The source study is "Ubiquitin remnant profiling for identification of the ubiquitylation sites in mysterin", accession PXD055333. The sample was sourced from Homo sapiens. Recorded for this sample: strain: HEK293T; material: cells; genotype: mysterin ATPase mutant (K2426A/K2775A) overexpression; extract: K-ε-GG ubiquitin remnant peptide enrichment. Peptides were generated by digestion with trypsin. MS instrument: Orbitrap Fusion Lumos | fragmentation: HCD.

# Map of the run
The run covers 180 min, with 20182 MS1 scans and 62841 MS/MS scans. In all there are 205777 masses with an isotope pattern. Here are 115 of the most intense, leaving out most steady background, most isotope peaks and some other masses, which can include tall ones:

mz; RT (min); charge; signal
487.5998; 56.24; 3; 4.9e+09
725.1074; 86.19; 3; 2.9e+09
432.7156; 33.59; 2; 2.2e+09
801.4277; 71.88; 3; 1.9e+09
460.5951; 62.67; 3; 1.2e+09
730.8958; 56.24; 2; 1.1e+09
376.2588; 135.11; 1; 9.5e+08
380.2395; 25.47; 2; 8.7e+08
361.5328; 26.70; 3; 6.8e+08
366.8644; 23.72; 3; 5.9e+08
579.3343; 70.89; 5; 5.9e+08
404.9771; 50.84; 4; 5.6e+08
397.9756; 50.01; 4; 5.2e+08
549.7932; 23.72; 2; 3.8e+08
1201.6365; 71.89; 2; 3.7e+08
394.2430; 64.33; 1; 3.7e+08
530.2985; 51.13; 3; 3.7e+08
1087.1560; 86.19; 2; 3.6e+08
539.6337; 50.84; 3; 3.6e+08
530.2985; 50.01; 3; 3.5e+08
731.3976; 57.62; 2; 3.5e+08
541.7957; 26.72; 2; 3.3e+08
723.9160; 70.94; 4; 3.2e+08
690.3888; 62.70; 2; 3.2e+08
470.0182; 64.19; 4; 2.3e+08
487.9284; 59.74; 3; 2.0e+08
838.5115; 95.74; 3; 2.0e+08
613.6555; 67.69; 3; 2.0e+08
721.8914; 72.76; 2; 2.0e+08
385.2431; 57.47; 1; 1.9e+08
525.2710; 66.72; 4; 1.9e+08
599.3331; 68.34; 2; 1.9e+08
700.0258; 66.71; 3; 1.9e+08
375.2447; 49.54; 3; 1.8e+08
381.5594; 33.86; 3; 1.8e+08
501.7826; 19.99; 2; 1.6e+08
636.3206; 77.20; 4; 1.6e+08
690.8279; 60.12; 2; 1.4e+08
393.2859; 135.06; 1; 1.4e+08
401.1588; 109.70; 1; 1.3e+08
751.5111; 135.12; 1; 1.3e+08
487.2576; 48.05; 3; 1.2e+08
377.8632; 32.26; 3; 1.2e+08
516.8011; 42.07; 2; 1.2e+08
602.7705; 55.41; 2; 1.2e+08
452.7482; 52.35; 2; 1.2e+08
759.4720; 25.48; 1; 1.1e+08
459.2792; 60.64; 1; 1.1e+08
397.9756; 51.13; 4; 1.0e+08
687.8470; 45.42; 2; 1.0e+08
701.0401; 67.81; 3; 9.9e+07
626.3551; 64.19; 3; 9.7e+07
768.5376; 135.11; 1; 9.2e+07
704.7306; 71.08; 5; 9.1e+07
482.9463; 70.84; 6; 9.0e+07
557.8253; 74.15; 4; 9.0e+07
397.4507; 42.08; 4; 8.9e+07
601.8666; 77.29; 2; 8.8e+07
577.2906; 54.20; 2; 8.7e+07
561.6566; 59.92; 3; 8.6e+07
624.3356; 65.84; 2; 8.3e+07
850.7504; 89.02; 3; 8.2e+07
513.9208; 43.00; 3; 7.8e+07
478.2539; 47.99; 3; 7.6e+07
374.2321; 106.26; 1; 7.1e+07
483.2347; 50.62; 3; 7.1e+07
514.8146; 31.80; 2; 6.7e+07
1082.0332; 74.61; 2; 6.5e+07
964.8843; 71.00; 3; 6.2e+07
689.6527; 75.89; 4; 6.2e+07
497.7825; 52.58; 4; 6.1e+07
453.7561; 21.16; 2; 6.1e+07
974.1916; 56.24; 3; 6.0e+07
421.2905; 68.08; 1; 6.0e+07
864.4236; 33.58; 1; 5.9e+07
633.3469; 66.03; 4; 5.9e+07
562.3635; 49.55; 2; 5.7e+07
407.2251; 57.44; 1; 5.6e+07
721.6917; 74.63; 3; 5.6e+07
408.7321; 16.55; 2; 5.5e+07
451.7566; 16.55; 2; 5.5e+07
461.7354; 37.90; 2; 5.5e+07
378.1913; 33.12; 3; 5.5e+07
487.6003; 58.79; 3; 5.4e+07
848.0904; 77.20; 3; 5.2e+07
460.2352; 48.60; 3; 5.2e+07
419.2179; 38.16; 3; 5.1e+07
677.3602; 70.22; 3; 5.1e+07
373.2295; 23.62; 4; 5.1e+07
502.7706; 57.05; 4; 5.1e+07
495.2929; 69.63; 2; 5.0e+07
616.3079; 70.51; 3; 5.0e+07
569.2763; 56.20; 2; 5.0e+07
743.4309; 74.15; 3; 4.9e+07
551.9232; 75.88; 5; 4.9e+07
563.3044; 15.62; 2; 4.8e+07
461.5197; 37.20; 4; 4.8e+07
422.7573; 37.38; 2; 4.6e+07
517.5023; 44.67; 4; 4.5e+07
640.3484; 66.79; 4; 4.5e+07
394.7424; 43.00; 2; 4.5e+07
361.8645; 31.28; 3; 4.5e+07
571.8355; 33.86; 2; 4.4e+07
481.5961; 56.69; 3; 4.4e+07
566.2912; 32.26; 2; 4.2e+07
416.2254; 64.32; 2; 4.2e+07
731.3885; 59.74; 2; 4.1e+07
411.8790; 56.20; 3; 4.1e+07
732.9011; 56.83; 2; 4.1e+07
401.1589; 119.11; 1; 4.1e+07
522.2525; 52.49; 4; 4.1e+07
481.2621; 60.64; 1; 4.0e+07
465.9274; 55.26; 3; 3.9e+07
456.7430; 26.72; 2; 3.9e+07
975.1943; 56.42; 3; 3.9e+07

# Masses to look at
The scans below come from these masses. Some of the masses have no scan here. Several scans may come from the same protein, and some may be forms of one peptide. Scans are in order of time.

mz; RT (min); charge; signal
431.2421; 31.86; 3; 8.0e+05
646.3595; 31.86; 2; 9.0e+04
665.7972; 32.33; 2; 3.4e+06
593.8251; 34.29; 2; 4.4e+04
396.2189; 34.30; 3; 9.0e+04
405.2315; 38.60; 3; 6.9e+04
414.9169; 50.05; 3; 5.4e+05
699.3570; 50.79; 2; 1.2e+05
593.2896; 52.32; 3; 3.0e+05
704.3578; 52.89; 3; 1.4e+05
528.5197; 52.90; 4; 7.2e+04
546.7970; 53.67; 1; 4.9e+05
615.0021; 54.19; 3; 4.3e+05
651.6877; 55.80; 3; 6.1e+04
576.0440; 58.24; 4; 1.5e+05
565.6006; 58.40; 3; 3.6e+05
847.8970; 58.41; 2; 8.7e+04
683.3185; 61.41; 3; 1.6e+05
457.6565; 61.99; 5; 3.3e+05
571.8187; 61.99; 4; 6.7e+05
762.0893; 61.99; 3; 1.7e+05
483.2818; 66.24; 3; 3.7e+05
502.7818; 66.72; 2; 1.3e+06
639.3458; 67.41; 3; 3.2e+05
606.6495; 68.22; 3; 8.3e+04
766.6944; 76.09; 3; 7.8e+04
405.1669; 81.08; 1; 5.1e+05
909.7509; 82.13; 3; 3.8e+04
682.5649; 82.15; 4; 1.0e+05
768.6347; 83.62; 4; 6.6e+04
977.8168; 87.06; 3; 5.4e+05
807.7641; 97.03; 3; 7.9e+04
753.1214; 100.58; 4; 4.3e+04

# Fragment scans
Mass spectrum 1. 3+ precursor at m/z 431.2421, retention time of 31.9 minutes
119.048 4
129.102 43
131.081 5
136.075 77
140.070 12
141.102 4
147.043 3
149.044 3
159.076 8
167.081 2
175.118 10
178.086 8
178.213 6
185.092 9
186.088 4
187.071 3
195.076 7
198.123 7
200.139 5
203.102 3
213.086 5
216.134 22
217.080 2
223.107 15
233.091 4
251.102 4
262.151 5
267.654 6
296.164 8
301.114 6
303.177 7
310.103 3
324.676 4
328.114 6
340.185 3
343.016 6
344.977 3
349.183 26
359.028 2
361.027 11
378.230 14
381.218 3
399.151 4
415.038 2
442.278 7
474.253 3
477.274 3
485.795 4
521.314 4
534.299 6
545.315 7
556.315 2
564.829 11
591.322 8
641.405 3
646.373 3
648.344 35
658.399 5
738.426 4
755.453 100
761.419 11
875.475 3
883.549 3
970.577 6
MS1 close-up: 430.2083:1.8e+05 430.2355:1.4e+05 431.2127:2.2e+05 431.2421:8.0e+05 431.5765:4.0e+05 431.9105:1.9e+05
ID: YSASKPLK[GG]GAR (prob. 0.99)
From: Adenosylhomocysteinase (AHCY, P23526)
Peaks accounted for:
m/z 131.08: SA-CO internal
m/z 136.08: imm(Y)
m/z 159.08: SA internal
m/z 175.12: y1
m/z 198.12: SK-H2O internal
m/z 216.13: SK internal
m/z 223.11: a2
m/z 233.09: b2-H2O
m/z 251.10: b2
m/z 303.18: y3
m/z 378.23: y6++
m/z 442.28: y7++
m/z 477.27: y8-NH3++
m/z 485.80: y8++
m/z 521.31: y9++
m/z 545.32: y4
m/z 556.32: y10-NH3++
m/z 564.83: y10++
m/z 658.40: y5
m/z 738.43: y6-NH3
m/z 755.45: y6
m/z 883.55: y7
m/z 970.58: y8

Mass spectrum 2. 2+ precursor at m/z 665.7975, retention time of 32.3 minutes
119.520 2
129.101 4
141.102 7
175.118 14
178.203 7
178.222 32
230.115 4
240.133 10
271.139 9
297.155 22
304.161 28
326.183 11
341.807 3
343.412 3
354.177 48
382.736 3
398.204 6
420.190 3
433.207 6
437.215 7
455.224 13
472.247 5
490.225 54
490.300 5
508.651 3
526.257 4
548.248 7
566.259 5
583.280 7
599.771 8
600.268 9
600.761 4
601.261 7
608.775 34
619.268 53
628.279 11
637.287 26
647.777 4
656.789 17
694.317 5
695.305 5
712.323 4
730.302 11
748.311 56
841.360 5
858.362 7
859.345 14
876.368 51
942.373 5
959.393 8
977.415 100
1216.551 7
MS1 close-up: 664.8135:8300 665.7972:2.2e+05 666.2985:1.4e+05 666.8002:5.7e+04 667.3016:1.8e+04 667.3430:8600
ID: [Gln->pyro-Glu]-QK[GG]TQEEGEER (prob. 0.99)
From: Diablo IAP-binding mitochondrial protein (DIABLO, Q9NR28)
Peaks accounted for:
m/z 175.12: y1
m/z 230.12: TQ internal
m/z 304.16: y2
m/z 326.18: a2
m/z 354.18: b2
m/z 433.21: y3
m/z 437.22: b3-H2O
m/z 455.22: b3
m/z 472.25: K[GG]TQ internal
m/z 490.23: y4
m/z 566.26: b4-NH3
m/z 583.28: b4
m/z 601.26: y5-H2O
m/z 619.27: y5
m/z 656.79: prec-H2O++
m/z 694.32: b5-H2O
m/z 695.31: b5-NH3
m/z 712.32: b5
m/z 730.30: y6-H2O
m/z 748.31: y6
m/z 841.36: b6
m/z 858.36: y7-H2O
m/z 859.35: y7-NH3
m/z 876.37: y7
m/z 959.39: y8-H2O
m/z 977.42: y8

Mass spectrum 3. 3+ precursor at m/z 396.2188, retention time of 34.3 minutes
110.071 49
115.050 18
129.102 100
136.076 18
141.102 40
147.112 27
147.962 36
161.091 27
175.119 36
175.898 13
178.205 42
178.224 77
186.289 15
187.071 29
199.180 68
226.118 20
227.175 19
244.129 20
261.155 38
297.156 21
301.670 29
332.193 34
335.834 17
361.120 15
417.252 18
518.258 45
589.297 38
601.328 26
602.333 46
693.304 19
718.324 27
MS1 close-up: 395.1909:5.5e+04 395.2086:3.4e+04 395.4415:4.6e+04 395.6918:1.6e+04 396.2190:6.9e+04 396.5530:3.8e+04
ID: LLK[GG]EAGEANK (prob. 0.99)
From: Nucleoprotein TPR (TPR, P12270)
Peaks accounted for:
m/z 129.10: y1-H2O
m/z 147.11: y1
m/z 199.18: a2
m/z 227.18: b2
m/z 244.13: y2-NH3
m/z 261.16: y2
m/z 332.19: y3
m/z 518.26: y5
m/z 589.30: y6
m/z 718.32: y7

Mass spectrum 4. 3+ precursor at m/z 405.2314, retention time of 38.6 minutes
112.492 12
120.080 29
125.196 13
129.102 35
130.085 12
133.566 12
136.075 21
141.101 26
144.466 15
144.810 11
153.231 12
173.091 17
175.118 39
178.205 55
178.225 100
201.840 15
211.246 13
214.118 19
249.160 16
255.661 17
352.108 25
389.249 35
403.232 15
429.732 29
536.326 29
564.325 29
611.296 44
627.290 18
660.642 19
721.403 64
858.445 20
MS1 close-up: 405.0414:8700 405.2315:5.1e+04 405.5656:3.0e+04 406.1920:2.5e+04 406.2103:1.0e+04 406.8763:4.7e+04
ID: LK[GG]HGQFTLR (prob. 0.99)
From: Signal recognition particle subunit SRP54 (SRP54, P61011)
Peaks accounted for:
m/z 120.08: imm(F)
m/z 175.12: y1
m/z 389.25: y3
m/z 429.73: y7++
m/z 536.33: y4
m/z 721.40: y6
m/z 858.45: y7

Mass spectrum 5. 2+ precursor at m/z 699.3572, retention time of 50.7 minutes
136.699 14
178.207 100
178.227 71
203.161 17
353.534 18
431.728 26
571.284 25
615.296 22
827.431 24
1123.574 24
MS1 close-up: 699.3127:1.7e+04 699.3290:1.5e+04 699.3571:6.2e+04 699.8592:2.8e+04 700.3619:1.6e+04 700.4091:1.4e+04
ID: TLNNQFASFIDK (prob. 0.60)
From: Keratin, type II cytoskeletal 78 (KRT78, Q8N1N4) (or a close relative), a common contaminant, if the peptide is right
Peaks accounted for:
m/z 571.28: b5
m/z 827.43: y7

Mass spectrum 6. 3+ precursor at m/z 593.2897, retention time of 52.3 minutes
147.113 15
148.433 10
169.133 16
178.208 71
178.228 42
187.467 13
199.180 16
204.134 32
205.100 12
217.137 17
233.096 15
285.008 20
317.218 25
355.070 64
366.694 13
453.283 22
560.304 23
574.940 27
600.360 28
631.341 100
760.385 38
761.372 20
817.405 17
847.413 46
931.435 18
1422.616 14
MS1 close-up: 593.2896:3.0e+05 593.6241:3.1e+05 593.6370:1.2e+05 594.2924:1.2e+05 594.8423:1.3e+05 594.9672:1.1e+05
ID: K[GG]PLFC[Carbamidomethyl]GNSEADQLGK (prob. 0.99)
From: Cyclin-dependent kinase 4 (CDK4, P11802)
Peaks accounted for:
m/z 147.11: y1
m/z 204.13: y2
m/z 317.22: y3
m/z 453.28: b3
m/z 560.30: y5
m/z 600.36: b4
m/z 631.34: y6
m/z 760.39: b5
m/z 817.41: b6
m/z 847.41: y8
m/z 931.44: b7

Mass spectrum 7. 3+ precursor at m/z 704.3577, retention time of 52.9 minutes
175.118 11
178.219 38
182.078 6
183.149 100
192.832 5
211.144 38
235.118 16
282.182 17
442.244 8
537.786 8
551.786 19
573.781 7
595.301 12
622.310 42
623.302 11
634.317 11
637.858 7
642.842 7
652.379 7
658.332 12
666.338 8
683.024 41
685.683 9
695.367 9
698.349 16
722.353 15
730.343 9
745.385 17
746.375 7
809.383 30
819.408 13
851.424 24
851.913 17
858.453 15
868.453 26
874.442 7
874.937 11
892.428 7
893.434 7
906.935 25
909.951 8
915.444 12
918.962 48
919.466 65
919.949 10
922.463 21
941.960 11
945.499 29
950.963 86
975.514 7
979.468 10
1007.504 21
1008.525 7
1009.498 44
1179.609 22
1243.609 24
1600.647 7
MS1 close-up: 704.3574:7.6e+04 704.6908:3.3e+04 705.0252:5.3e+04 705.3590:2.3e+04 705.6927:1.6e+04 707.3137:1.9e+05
ID: PIAQK[GG]SEPHSLSSEALM[Oxidation]R (prob. 0.99)
From: Diablo IAP-binding mitochondrial protein (DIABLO, Q9NR28)
Peaks accounted for:
m/z 175.12: y1
m/z 183.15: a2
m/z 211.14: b2
m/z 235.12: PH internal
m/z 282.18: b3
m/z 442.24: AQK[GG] internal
m/z 551.79: b9++
m/z 573.78: y10++
m/z 595.30: b10++
m/z 622.31: y11++
m/z 642.84: b11-H2O++
m/z 652.38: b5
m/z 683.02: prec-CH4SO+++
m/z 698.35: prec-H2O+++
m/z 722.35: y6
m/z 730.34: y13++
m/z 745.39: y7-CH4SO
m/z 809.38: y7
m/z 851.42: y14++
m/z 868.45: b7
m/z 906.94: y15-NH3++
m/z 915.44: y15++
m/z 918.96: y16-CH4SO++
m/z 919.47: y16-CH4SO++ M+1
m/z 922.46: y8
m/z 941.96: y16-H2O++
m/z 945.50: y9-CH4SO
m/z 950.96: y16++
m/z 1007.50: y17++
m/z 1009.50: y9
m/z 1179.61: y11-CH4SO
m/z 1243.61: y11

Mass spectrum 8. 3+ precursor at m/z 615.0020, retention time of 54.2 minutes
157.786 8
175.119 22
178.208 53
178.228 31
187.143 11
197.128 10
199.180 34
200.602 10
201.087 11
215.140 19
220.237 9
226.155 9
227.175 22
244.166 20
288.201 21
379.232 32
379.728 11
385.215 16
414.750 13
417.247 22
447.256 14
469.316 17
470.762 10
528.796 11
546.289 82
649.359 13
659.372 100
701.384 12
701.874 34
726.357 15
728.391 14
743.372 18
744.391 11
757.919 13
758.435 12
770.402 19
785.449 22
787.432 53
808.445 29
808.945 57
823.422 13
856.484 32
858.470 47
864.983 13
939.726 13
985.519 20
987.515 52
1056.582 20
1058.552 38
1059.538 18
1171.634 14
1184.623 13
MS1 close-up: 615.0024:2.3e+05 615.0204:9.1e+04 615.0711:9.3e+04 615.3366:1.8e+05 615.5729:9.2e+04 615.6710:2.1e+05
ID: KAETK[GG]LAEAQIEELR (prob. 0.70); K[GG]AETKLAEAQIEELR (prob. 0.30)
Same sequence; the site is what is uncertain.
From: Diablo IAP-binding mitochondrial protein (DIABLO, Q9NR28)
Peaks accounted for (top candidate):
m/z 175.12: y1
m/z 201.09: AE internal
m/z 288.20: y2
m/z 385.22: y6-H2O++
m/z 417.25: y3
m/z 528.80: b9++
m/z 546.29: y4
m/z 649.36: b11++
m/z 659.37: y5
m/z 757.92: y12++
m/z 770.40: y6-NH3
m/z 785.45: b6
m/z 787.43: y6
m/z 856.48: b7
m/z 858.47: y7
m/z 985.52: b8
m/z 987.52: y8
m/z 1056.58: b9
m/z 1058.55: y9
m/z 1171.63: y10
m/z 1184.62: b10

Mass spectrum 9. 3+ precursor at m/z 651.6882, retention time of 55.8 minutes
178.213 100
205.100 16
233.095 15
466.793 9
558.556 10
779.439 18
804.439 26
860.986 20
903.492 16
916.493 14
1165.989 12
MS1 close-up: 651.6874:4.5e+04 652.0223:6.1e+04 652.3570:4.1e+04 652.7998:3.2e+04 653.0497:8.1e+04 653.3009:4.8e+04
ID: TMLAK[GG]AVAHHTTAAFIR (prob. 0.90)
From: 26S proteasome regulatory subunit 6B (PSMC4, P43686)
Peaks accounted for:
m/z 205.10: a2
m/z 233.10: b2
m/z 779.44: y7
m/z 804.44: y14++
m/z 860.99: y15++
m/z 916.49: y8

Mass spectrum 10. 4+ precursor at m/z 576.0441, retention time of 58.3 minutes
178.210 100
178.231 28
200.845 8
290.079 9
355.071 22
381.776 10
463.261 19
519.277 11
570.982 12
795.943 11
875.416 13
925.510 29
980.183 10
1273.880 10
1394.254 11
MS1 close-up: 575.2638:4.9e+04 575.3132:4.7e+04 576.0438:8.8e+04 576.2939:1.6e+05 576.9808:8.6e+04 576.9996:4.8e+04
ID: LAK[GG]FDGEVIC[Carbamidomethyl]EPPNNKLDK (prob. 0.60)
From: Phospholipid-transporting ATPase ID (ATP8B2, P98198), if the peptide is right
Peaks accounted for:
m/z 463.26: y8++
m/z 519.28: y9-NH3++
m/z 875.42: b7
m/z 925.51: y8

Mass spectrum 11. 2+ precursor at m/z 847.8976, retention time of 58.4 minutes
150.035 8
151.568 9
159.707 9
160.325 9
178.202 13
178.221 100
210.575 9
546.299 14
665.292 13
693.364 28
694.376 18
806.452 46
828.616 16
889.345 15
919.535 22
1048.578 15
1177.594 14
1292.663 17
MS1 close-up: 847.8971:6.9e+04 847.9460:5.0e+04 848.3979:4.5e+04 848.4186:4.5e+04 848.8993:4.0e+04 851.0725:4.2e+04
ID: SGEEDEEILFK[GG]ER (prob. 0.99)
From: E3 SUMO-protein ligase RanBP2 (RANBP2, P49792)
Peaks accounted for:
m/z 546.30: y3
m/z 693.36: y4
m/z 806.45: y5
m/z 889.35: b8
m/z 919.54: y6
m/z 1048.58: y7

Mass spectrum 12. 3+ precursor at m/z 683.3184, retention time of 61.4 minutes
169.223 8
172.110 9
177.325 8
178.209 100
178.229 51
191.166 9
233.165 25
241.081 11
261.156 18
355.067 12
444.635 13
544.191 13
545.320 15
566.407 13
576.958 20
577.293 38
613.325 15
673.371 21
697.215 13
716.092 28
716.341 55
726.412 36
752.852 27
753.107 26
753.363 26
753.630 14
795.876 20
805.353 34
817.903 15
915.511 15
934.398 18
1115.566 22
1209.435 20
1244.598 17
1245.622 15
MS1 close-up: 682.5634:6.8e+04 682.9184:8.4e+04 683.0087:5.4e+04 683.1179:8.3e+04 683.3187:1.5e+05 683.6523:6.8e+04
ID: LK[GG]EQLLDC[Carbamidomethyl]EGEDGWNK (prob. 0.90)
From: E3 SUMO-protein ligase RanBP2 (RANBP2, P49792) (or a close relative)
Peaks accounted for:
m/z 261.16: y2
m/z 613.33: b4
m/z 726.41: b5
m/z 805.35: y7
m/z 934.40: y8
m/z 1209.44: y10

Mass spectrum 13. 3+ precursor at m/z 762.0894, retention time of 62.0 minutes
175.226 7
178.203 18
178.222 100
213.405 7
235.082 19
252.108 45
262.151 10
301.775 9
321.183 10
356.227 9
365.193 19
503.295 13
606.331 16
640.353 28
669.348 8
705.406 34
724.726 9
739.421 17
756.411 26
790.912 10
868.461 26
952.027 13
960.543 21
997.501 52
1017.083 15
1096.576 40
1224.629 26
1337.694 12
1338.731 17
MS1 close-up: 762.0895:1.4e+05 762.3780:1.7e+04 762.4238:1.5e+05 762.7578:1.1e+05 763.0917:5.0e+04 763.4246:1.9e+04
ID: NHIQLVK[GG]LQVEEVHQLSR (prob. 0.99)
From: Diablo IAP-binding mitochondrial protein (DIABLO, Q9NR28)
Peaks accounted for:
m/z 235.08: b2-NH3
m/z 252.11: b2
m/z 262.15: y2
m/z 356.23: K[GG]L internal
m/z 365.19: b3
m/z 503.30: y4
m/z 606.33: b5
m/z 640.35: y5
m/z 705.41: b6
m/z 739.42: y6
m/z 756.41: prec-NH3+++
m/z 868.46: y7
m/z 952.03: y15-NH3++
m/z 960.54: y15++
m/z 997.50: y8
m/z 1017.08: y16++
m/z 1096.58: y9
m/z 1224.63: y10
m/z 1337.69: y11

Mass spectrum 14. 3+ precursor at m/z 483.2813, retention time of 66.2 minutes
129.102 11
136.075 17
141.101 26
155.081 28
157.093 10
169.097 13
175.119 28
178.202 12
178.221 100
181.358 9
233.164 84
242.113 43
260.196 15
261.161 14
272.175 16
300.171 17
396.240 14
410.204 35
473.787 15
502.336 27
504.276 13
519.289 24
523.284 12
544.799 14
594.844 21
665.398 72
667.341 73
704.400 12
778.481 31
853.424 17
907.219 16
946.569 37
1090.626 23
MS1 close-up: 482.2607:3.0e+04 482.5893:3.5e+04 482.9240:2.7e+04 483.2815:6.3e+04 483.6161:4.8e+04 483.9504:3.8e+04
ID: LFPGSPAIYK[GG]LK (prob. 0.99)
From: E3 SUMO-protein ligase RanBP2 (RANBP2, P49792) (or a close relative)
Peaks accounted for:
m/z 129.10: y1-H2O
m/z 136.08: imm(Y)
m/z 233.16: a2
m/z 242.11: PGS internal
m/z 260.20: y2
m/z 261.16: b2
m/z 410.20: PGSPA internal
m/z 473.79: y7++
m/z 502.34: y3
m/z 519.29: IYK[GG] internal
m/z 523.28: PGSPAI internal
m/z 665.40: y4
m/z 778.48: y5
m/z 946.57: y7
m/z 1090.63: y9

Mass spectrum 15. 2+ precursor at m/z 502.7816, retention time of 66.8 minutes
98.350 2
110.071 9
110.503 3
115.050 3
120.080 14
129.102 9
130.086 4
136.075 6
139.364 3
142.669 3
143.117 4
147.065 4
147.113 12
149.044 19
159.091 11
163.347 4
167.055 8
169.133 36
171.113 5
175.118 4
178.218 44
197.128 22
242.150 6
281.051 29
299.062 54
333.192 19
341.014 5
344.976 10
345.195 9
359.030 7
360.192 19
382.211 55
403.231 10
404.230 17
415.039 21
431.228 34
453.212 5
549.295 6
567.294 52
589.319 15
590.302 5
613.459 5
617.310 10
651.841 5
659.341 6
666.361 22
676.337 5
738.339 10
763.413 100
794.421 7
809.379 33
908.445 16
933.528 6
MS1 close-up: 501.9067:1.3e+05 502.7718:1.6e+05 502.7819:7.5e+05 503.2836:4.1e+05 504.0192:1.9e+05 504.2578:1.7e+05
ID: AGIPVYAWK (prob. 0.99)
From: Adenosylhomocysteinase (AHCY, P23526)
Peaks accounted for:
m/z 129.10: y1-H2O
m/z 130.09: y1-NH3
m/z 136.08: imm(Y)
m/z 147.11: y1
m/z 159.09: imm(W)
m/z 242.15: b3
m/z 333.19: y2
m/z 360.19: PVY internal
m/z 382.21: y6++
m/z 404.23: y3
m/z 431.23: PVYA internal
m/z 567.29: y4
m/z 617.31: PVYAW internal
m/z 666.36: y5
m/z 763.41: y6
m/z 933.53: y8

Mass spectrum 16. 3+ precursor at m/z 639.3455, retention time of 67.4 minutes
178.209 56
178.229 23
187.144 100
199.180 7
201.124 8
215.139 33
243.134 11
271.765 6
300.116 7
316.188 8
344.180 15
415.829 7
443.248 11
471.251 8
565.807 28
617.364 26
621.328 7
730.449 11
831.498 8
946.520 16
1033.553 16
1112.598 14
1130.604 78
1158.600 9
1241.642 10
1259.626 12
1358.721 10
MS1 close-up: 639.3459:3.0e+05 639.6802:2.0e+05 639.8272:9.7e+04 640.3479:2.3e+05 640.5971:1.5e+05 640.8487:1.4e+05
ID: REKC[Carbamidomethyl]PVLSRDC[Carbamidomethyl]ALAIK (prob. 0.60)
From: BMP-binding endothelial regulator protein (BMPER, Q8N8U9), if the peptide is right
Peaks accounted for:
m/z 621.33: b10++
m/z 946.52: y8
m/z 1033.55: y9
m/z 1241.64: b10

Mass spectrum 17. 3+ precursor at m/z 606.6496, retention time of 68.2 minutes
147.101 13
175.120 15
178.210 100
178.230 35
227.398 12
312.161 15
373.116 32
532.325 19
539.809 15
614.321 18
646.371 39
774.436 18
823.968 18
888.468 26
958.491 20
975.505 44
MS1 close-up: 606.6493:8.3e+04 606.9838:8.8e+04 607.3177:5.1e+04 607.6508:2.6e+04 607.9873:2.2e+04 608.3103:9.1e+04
ID: ENK[GG]FPLSNQNMLLR (prob. 0.90)
From: Phospholipid-transporting ATPase ID (ATP8B2, P98198)
Peaks accounted for:
m/z 175.12: y1
m/z 532.33: y4
m/z 646.37: y5
m/z 774.44: y6
m/z 888.47: y7
m/z 958.49: y8-NH3
m/z 975.51: y8

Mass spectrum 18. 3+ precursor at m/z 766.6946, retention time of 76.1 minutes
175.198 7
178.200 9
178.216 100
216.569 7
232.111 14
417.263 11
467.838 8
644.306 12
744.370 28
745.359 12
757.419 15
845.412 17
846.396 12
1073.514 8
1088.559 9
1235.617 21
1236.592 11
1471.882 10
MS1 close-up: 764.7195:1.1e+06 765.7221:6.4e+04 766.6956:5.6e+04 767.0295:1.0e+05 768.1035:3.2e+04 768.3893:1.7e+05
ID: C[Carbamidomethyl]VAFLDGVAEYEVTPDDK[GG]R (prob. 0.90)
From: G protein-coupled receptor kinase 6 (GRK6, P43250)
Peaks accounted for:
m/z 232.11: a2
m/z 417.26: y2
m/z 744.37: y5
m/z 845.41: y6
m/z 1073.51: y8
m/z 1236.59: y9

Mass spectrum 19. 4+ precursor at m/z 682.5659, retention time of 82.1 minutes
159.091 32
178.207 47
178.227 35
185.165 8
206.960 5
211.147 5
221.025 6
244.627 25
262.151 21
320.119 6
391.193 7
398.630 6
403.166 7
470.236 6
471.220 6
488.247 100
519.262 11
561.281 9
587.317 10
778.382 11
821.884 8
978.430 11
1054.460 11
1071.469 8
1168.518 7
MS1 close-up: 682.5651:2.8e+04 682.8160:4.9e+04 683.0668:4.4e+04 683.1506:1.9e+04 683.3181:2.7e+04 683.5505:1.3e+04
ID: YFIHYSGWNK[GG]NWDEWVPESR (prob. 0.90)
From: Isoform 2 of Mortality factor 4-like protein 1 (MORF4L1, Q9UBU8-2)
Peaks accounted for:
m/z 159.09: imm(W)
m/z 244.63: y4++
m/z 262.15: y2
m/z 391.19: y3
m/z 470.24: y4-H2O
m/z 471.22: y4-NH3
m/z 488.25: y4
m/z 561.28: b4
m/z 587.32: y5
m/z 1168.52: b9

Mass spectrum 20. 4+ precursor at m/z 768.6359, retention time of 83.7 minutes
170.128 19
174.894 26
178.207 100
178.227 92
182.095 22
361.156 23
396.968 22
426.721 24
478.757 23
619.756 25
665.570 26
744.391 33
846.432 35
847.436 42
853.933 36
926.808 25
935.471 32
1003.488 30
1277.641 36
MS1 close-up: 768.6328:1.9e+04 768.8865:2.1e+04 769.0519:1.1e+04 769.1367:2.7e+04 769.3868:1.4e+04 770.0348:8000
ID: LK[GG]TSTSNVEQYQAMVTSLEESLNKEK (prob. 0.60)
From: Nucleoprotein TPR (TPR, P12270), if the peptide is right
Peaks accounted for:
m/z 846.43: b7
m/z 847.44: y7
m/z 853.93: y15++
m/z 935.47: y16++
m/z 1277.64: y11

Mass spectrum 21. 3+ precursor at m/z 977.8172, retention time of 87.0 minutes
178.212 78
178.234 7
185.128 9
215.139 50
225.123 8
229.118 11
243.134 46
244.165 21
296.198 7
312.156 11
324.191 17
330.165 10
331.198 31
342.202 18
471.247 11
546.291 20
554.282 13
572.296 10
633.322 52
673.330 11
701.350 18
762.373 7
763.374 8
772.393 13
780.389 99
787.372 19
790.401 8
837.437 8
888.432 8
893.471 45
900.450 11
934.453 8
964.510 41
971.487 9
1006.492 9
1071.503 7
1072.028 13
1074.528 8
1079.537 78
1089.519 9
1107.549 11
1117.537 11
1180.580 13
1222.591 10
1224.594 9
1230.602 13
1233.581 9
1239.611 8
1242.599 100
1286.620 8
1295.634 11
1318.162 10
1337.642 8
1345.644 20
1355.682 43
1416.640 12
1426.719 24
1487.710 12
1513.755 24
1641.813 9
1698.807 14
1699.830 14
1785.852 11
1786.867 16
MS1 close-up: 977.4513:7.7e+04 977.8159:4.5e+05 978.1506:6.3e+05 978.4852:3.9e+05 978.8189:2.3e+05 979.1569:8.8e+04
ID: EIVETFANK[GG]SGQSALYDALFSSQSPK (prob. 0.99)
From: E3 SUMO-protein ligase RanBP2 (RANBP2, P49792)
Peaks accounted for:
m/z 185.13: AL internal
m/z 215.14: a2
m/z 225.12: b2-H2O
m/z 229.12: VE internal
m/z 243.13: b2
m/z 244.17: y2
m/z 312.16: VET-H2O internal
m/z 324.19: b3-H2O
m/z 330.17: VET internal
m/z 331.20: y3
m/z 342.20: b3
m/z 471.25: b4
m/z 546.29: y5
m/z 554.28: b5-H2O
m/z 572.30: b5
m/z 633.32: y6
m/z 701.35: b6-H2O
m/z 762.37: y7-H2O
m/z 772.39: b7-H2O
m/z 780.39: y7
m/z 790.40: b7
m/z 893.47: y8
m/z 964.51: y9
m/z 1079.54: y10
m/z 1180.58: y21++
m/z 1222.59: y22-NH3++
m/z 1224.59: y11-H2O
m/z 1242.60: y11
m/z 1286.62: y23-H2O++
m/z 1295.63: y23++
m/z 1355.68: y12
m/z 1426.72: y13
m/z 1487.71: b13-H2O
m/z 1513.76: y14
m/z 1641.81: y15
m/z 1785.85: y17
m/z 1786.87: y17 M+1

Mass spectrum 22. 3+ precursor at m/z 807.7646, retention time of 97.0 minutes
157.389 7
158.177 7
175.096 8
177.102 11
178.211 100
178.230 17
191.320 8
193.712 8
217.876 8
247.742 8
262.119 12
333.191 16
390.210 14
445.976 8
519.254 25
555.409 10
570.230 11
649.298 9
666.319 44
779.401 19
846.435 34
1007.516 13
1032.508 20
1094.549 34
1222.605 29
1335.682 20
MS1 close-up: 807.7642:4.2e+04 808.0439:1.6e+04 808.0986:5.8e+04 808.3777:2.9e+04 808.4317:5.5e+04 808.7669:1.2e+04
ID: GFGVQELK[GG]ILQSDLLFEQSR (prob. 0.90)
From: tRNA-specific adenosine deaminase 1 (ADAT1, Q9BUB4)
Peaks accounted for:
m/z 177.10: a2
m/z 262.12: b3
m/z 390.21: y3
m/z 519.25: y4
m/z 649.30: y5-NH3
m/z 666.32: y5
m/z 779.40: y6
m/z 1007.52: y8
m/z 1094.55: y9
m/z 1222.61: y10
m/z 1335.68: y11

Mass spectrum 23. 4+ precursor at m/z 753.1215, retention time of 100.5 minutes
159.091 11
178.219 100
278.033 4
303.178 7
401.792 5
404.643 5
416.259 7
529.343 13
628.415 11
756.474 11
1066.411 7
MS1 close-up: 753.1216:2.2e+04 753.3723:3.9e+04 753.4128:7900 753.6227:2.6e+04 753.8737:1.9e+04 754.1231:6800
ID: QYTSLLGK[GG]MNSEEEDEVWQVIIGAR (prob. 0.60)
From: Diablo IAP-binding mitochondrial protein (DIABLO, Q9NR28), if the peptide is right
Peaks accounted for:
m/z 159.09: imm(W)
m/z 303.18: y3
m/z 416.26: y4
m/z 529.34: y5
m/z 628.42: y6
m/z 756.47: y7

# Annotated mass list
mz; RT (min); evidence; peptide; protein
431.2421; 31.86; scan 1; YSASKPLK[GG]GAR; AHCY
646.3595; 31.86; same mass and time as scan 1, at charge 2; YSASKPLK[GG]GAR; AHCY
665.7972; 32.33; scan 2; [Gln->pyro-Glu]-QK[GG]TQEEGEER; DIABLO
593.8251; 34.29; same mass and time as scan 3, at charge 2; LLK[GG]EAGEANK; TPR
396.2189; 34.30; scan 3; LLK[GG]EAGEANK; TPR
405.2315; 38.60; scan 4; LK[GG]HGQFTLR; SRP54
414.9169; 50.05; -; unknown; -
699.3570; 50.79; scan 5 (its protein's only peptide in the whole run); TLNNQFASFIDK (uncertain); KRT78 (or a close relative), a contaminant, if the peptide is right (rests on one peptide)
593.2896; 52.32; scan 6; K[GG]PLFC[Carbamidomethyl]GNSEADQLGK; CDK4
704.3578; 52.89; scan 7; PIAQK[GG]SEPHSLSSEALM[Oxidation]R; DIABLO
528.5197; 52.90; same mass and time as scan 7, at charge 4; PIAQK[GG]SEPHSLSSEALM[Oxidation]R; DIABLO
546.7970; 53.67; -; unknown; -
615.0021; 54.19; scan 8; KAETK[GG]LAEAQIEELR (site uncertain); DIABLO
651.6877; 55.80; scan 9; TMLAK[GG]AVAHHTTAAFIR; PSMC4
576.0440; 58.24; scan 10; LAK[GG]FDGEVIC[Carbamidomethyl]EPPNNKLDK (uncertain); ATP8B2, if the peptide is right
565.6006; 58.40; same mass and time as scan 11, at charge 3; SGEEDEEILFK[GG]ER; RANBP2
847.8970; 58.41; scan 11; SGEEDEEILFK[GG]ER; RANBP2
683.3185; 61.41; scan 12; LK[GG]EQLLDC[Carbamidomethyl]EGEDGWNK; RANBP2 (or a close relative)
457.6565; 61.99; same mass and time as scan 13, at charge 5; NHIQLVK[GG]LQVEEVHQLSR; DIABLO
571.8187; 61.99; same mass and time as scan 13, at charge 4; NHIQLVK[GG]LQVEEVHQLSR; DIABLO
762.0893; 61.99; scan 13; NHIQLVK[GG]LQVEEVHQLSR; DIABLO
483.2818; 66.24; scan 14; LFPGSPAIYK[GG]LK; RANBP2 (or a close relative)
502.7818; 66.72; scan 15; AGIPVYAWK; AHCY
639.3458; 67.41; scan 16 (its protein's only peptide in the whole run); REKC[Carbamidomethyl]PVLSRDC[Carbamidomethyl]ALAIK (uncertain); BMPER, if the peptide is right (rests on one peptide)
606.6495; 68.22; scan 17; ENK[GG]FPLSNQNMLLR; ATP8B2
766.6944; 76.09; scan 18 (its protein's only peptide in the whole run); C[Carbamidomethyl]VAFLDGVAEYEVTPDDK[GG]R; GRK6 (rests on one peptide)
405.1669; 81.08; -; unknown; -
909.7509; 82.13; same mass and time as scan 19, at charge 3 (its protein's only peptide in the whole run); YFIHYSGWNK[GG]NWDEWVPESR; MORF4L1 (rests on one peptide)
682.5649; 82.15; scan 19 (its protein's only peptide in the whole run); YFIHYSGWNK[GG]NWDEWVPESR; MORF4L1 (rests on one peptide)
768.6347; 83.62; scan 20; LK[GG]TSTSNVEQYQAMVTSLEESLNKEK (uncertain); TPR, if the peptide is right
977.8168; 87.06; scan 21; EIVETFANK[GG]SGQSALYDALFSSQSPK; RANBP2
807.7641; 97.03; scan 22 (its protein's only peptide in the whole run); GFGVQELK[GG]ILQSDLLFEQSR; ADAT1 (rests on one peptide)
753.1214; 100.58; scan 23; QYTSLLGK[GG]MNSEEEDEVWQVIIGAR (uncertain); DIABLO, if the peptide is right

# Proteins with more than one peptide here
- Scans 1 and 15: 2 peptides of Adenosylhomocysteinase (AHCY, P23526). These scans cover residues 39-49 and 95-103 of its 432 residues.
- Scans 2, 7, 8 and 13: 4 peptides of Diablo IAP-binding mitochondrial protein (DIABLO, Q9NR28). These scans cover residues 58-75 and 185-227 of its 239 residues. Scan 23 may belong here too.
- Scans 11, 12, 14 and 21: 4 peptides of E3 SUMO-protein ligase RanBP2 (RANBP2, P49792). These scans cover residues 124-149, 371-396 and 2925-2937 of its 3224 residues. 2 of the peptides could also come from a close relative.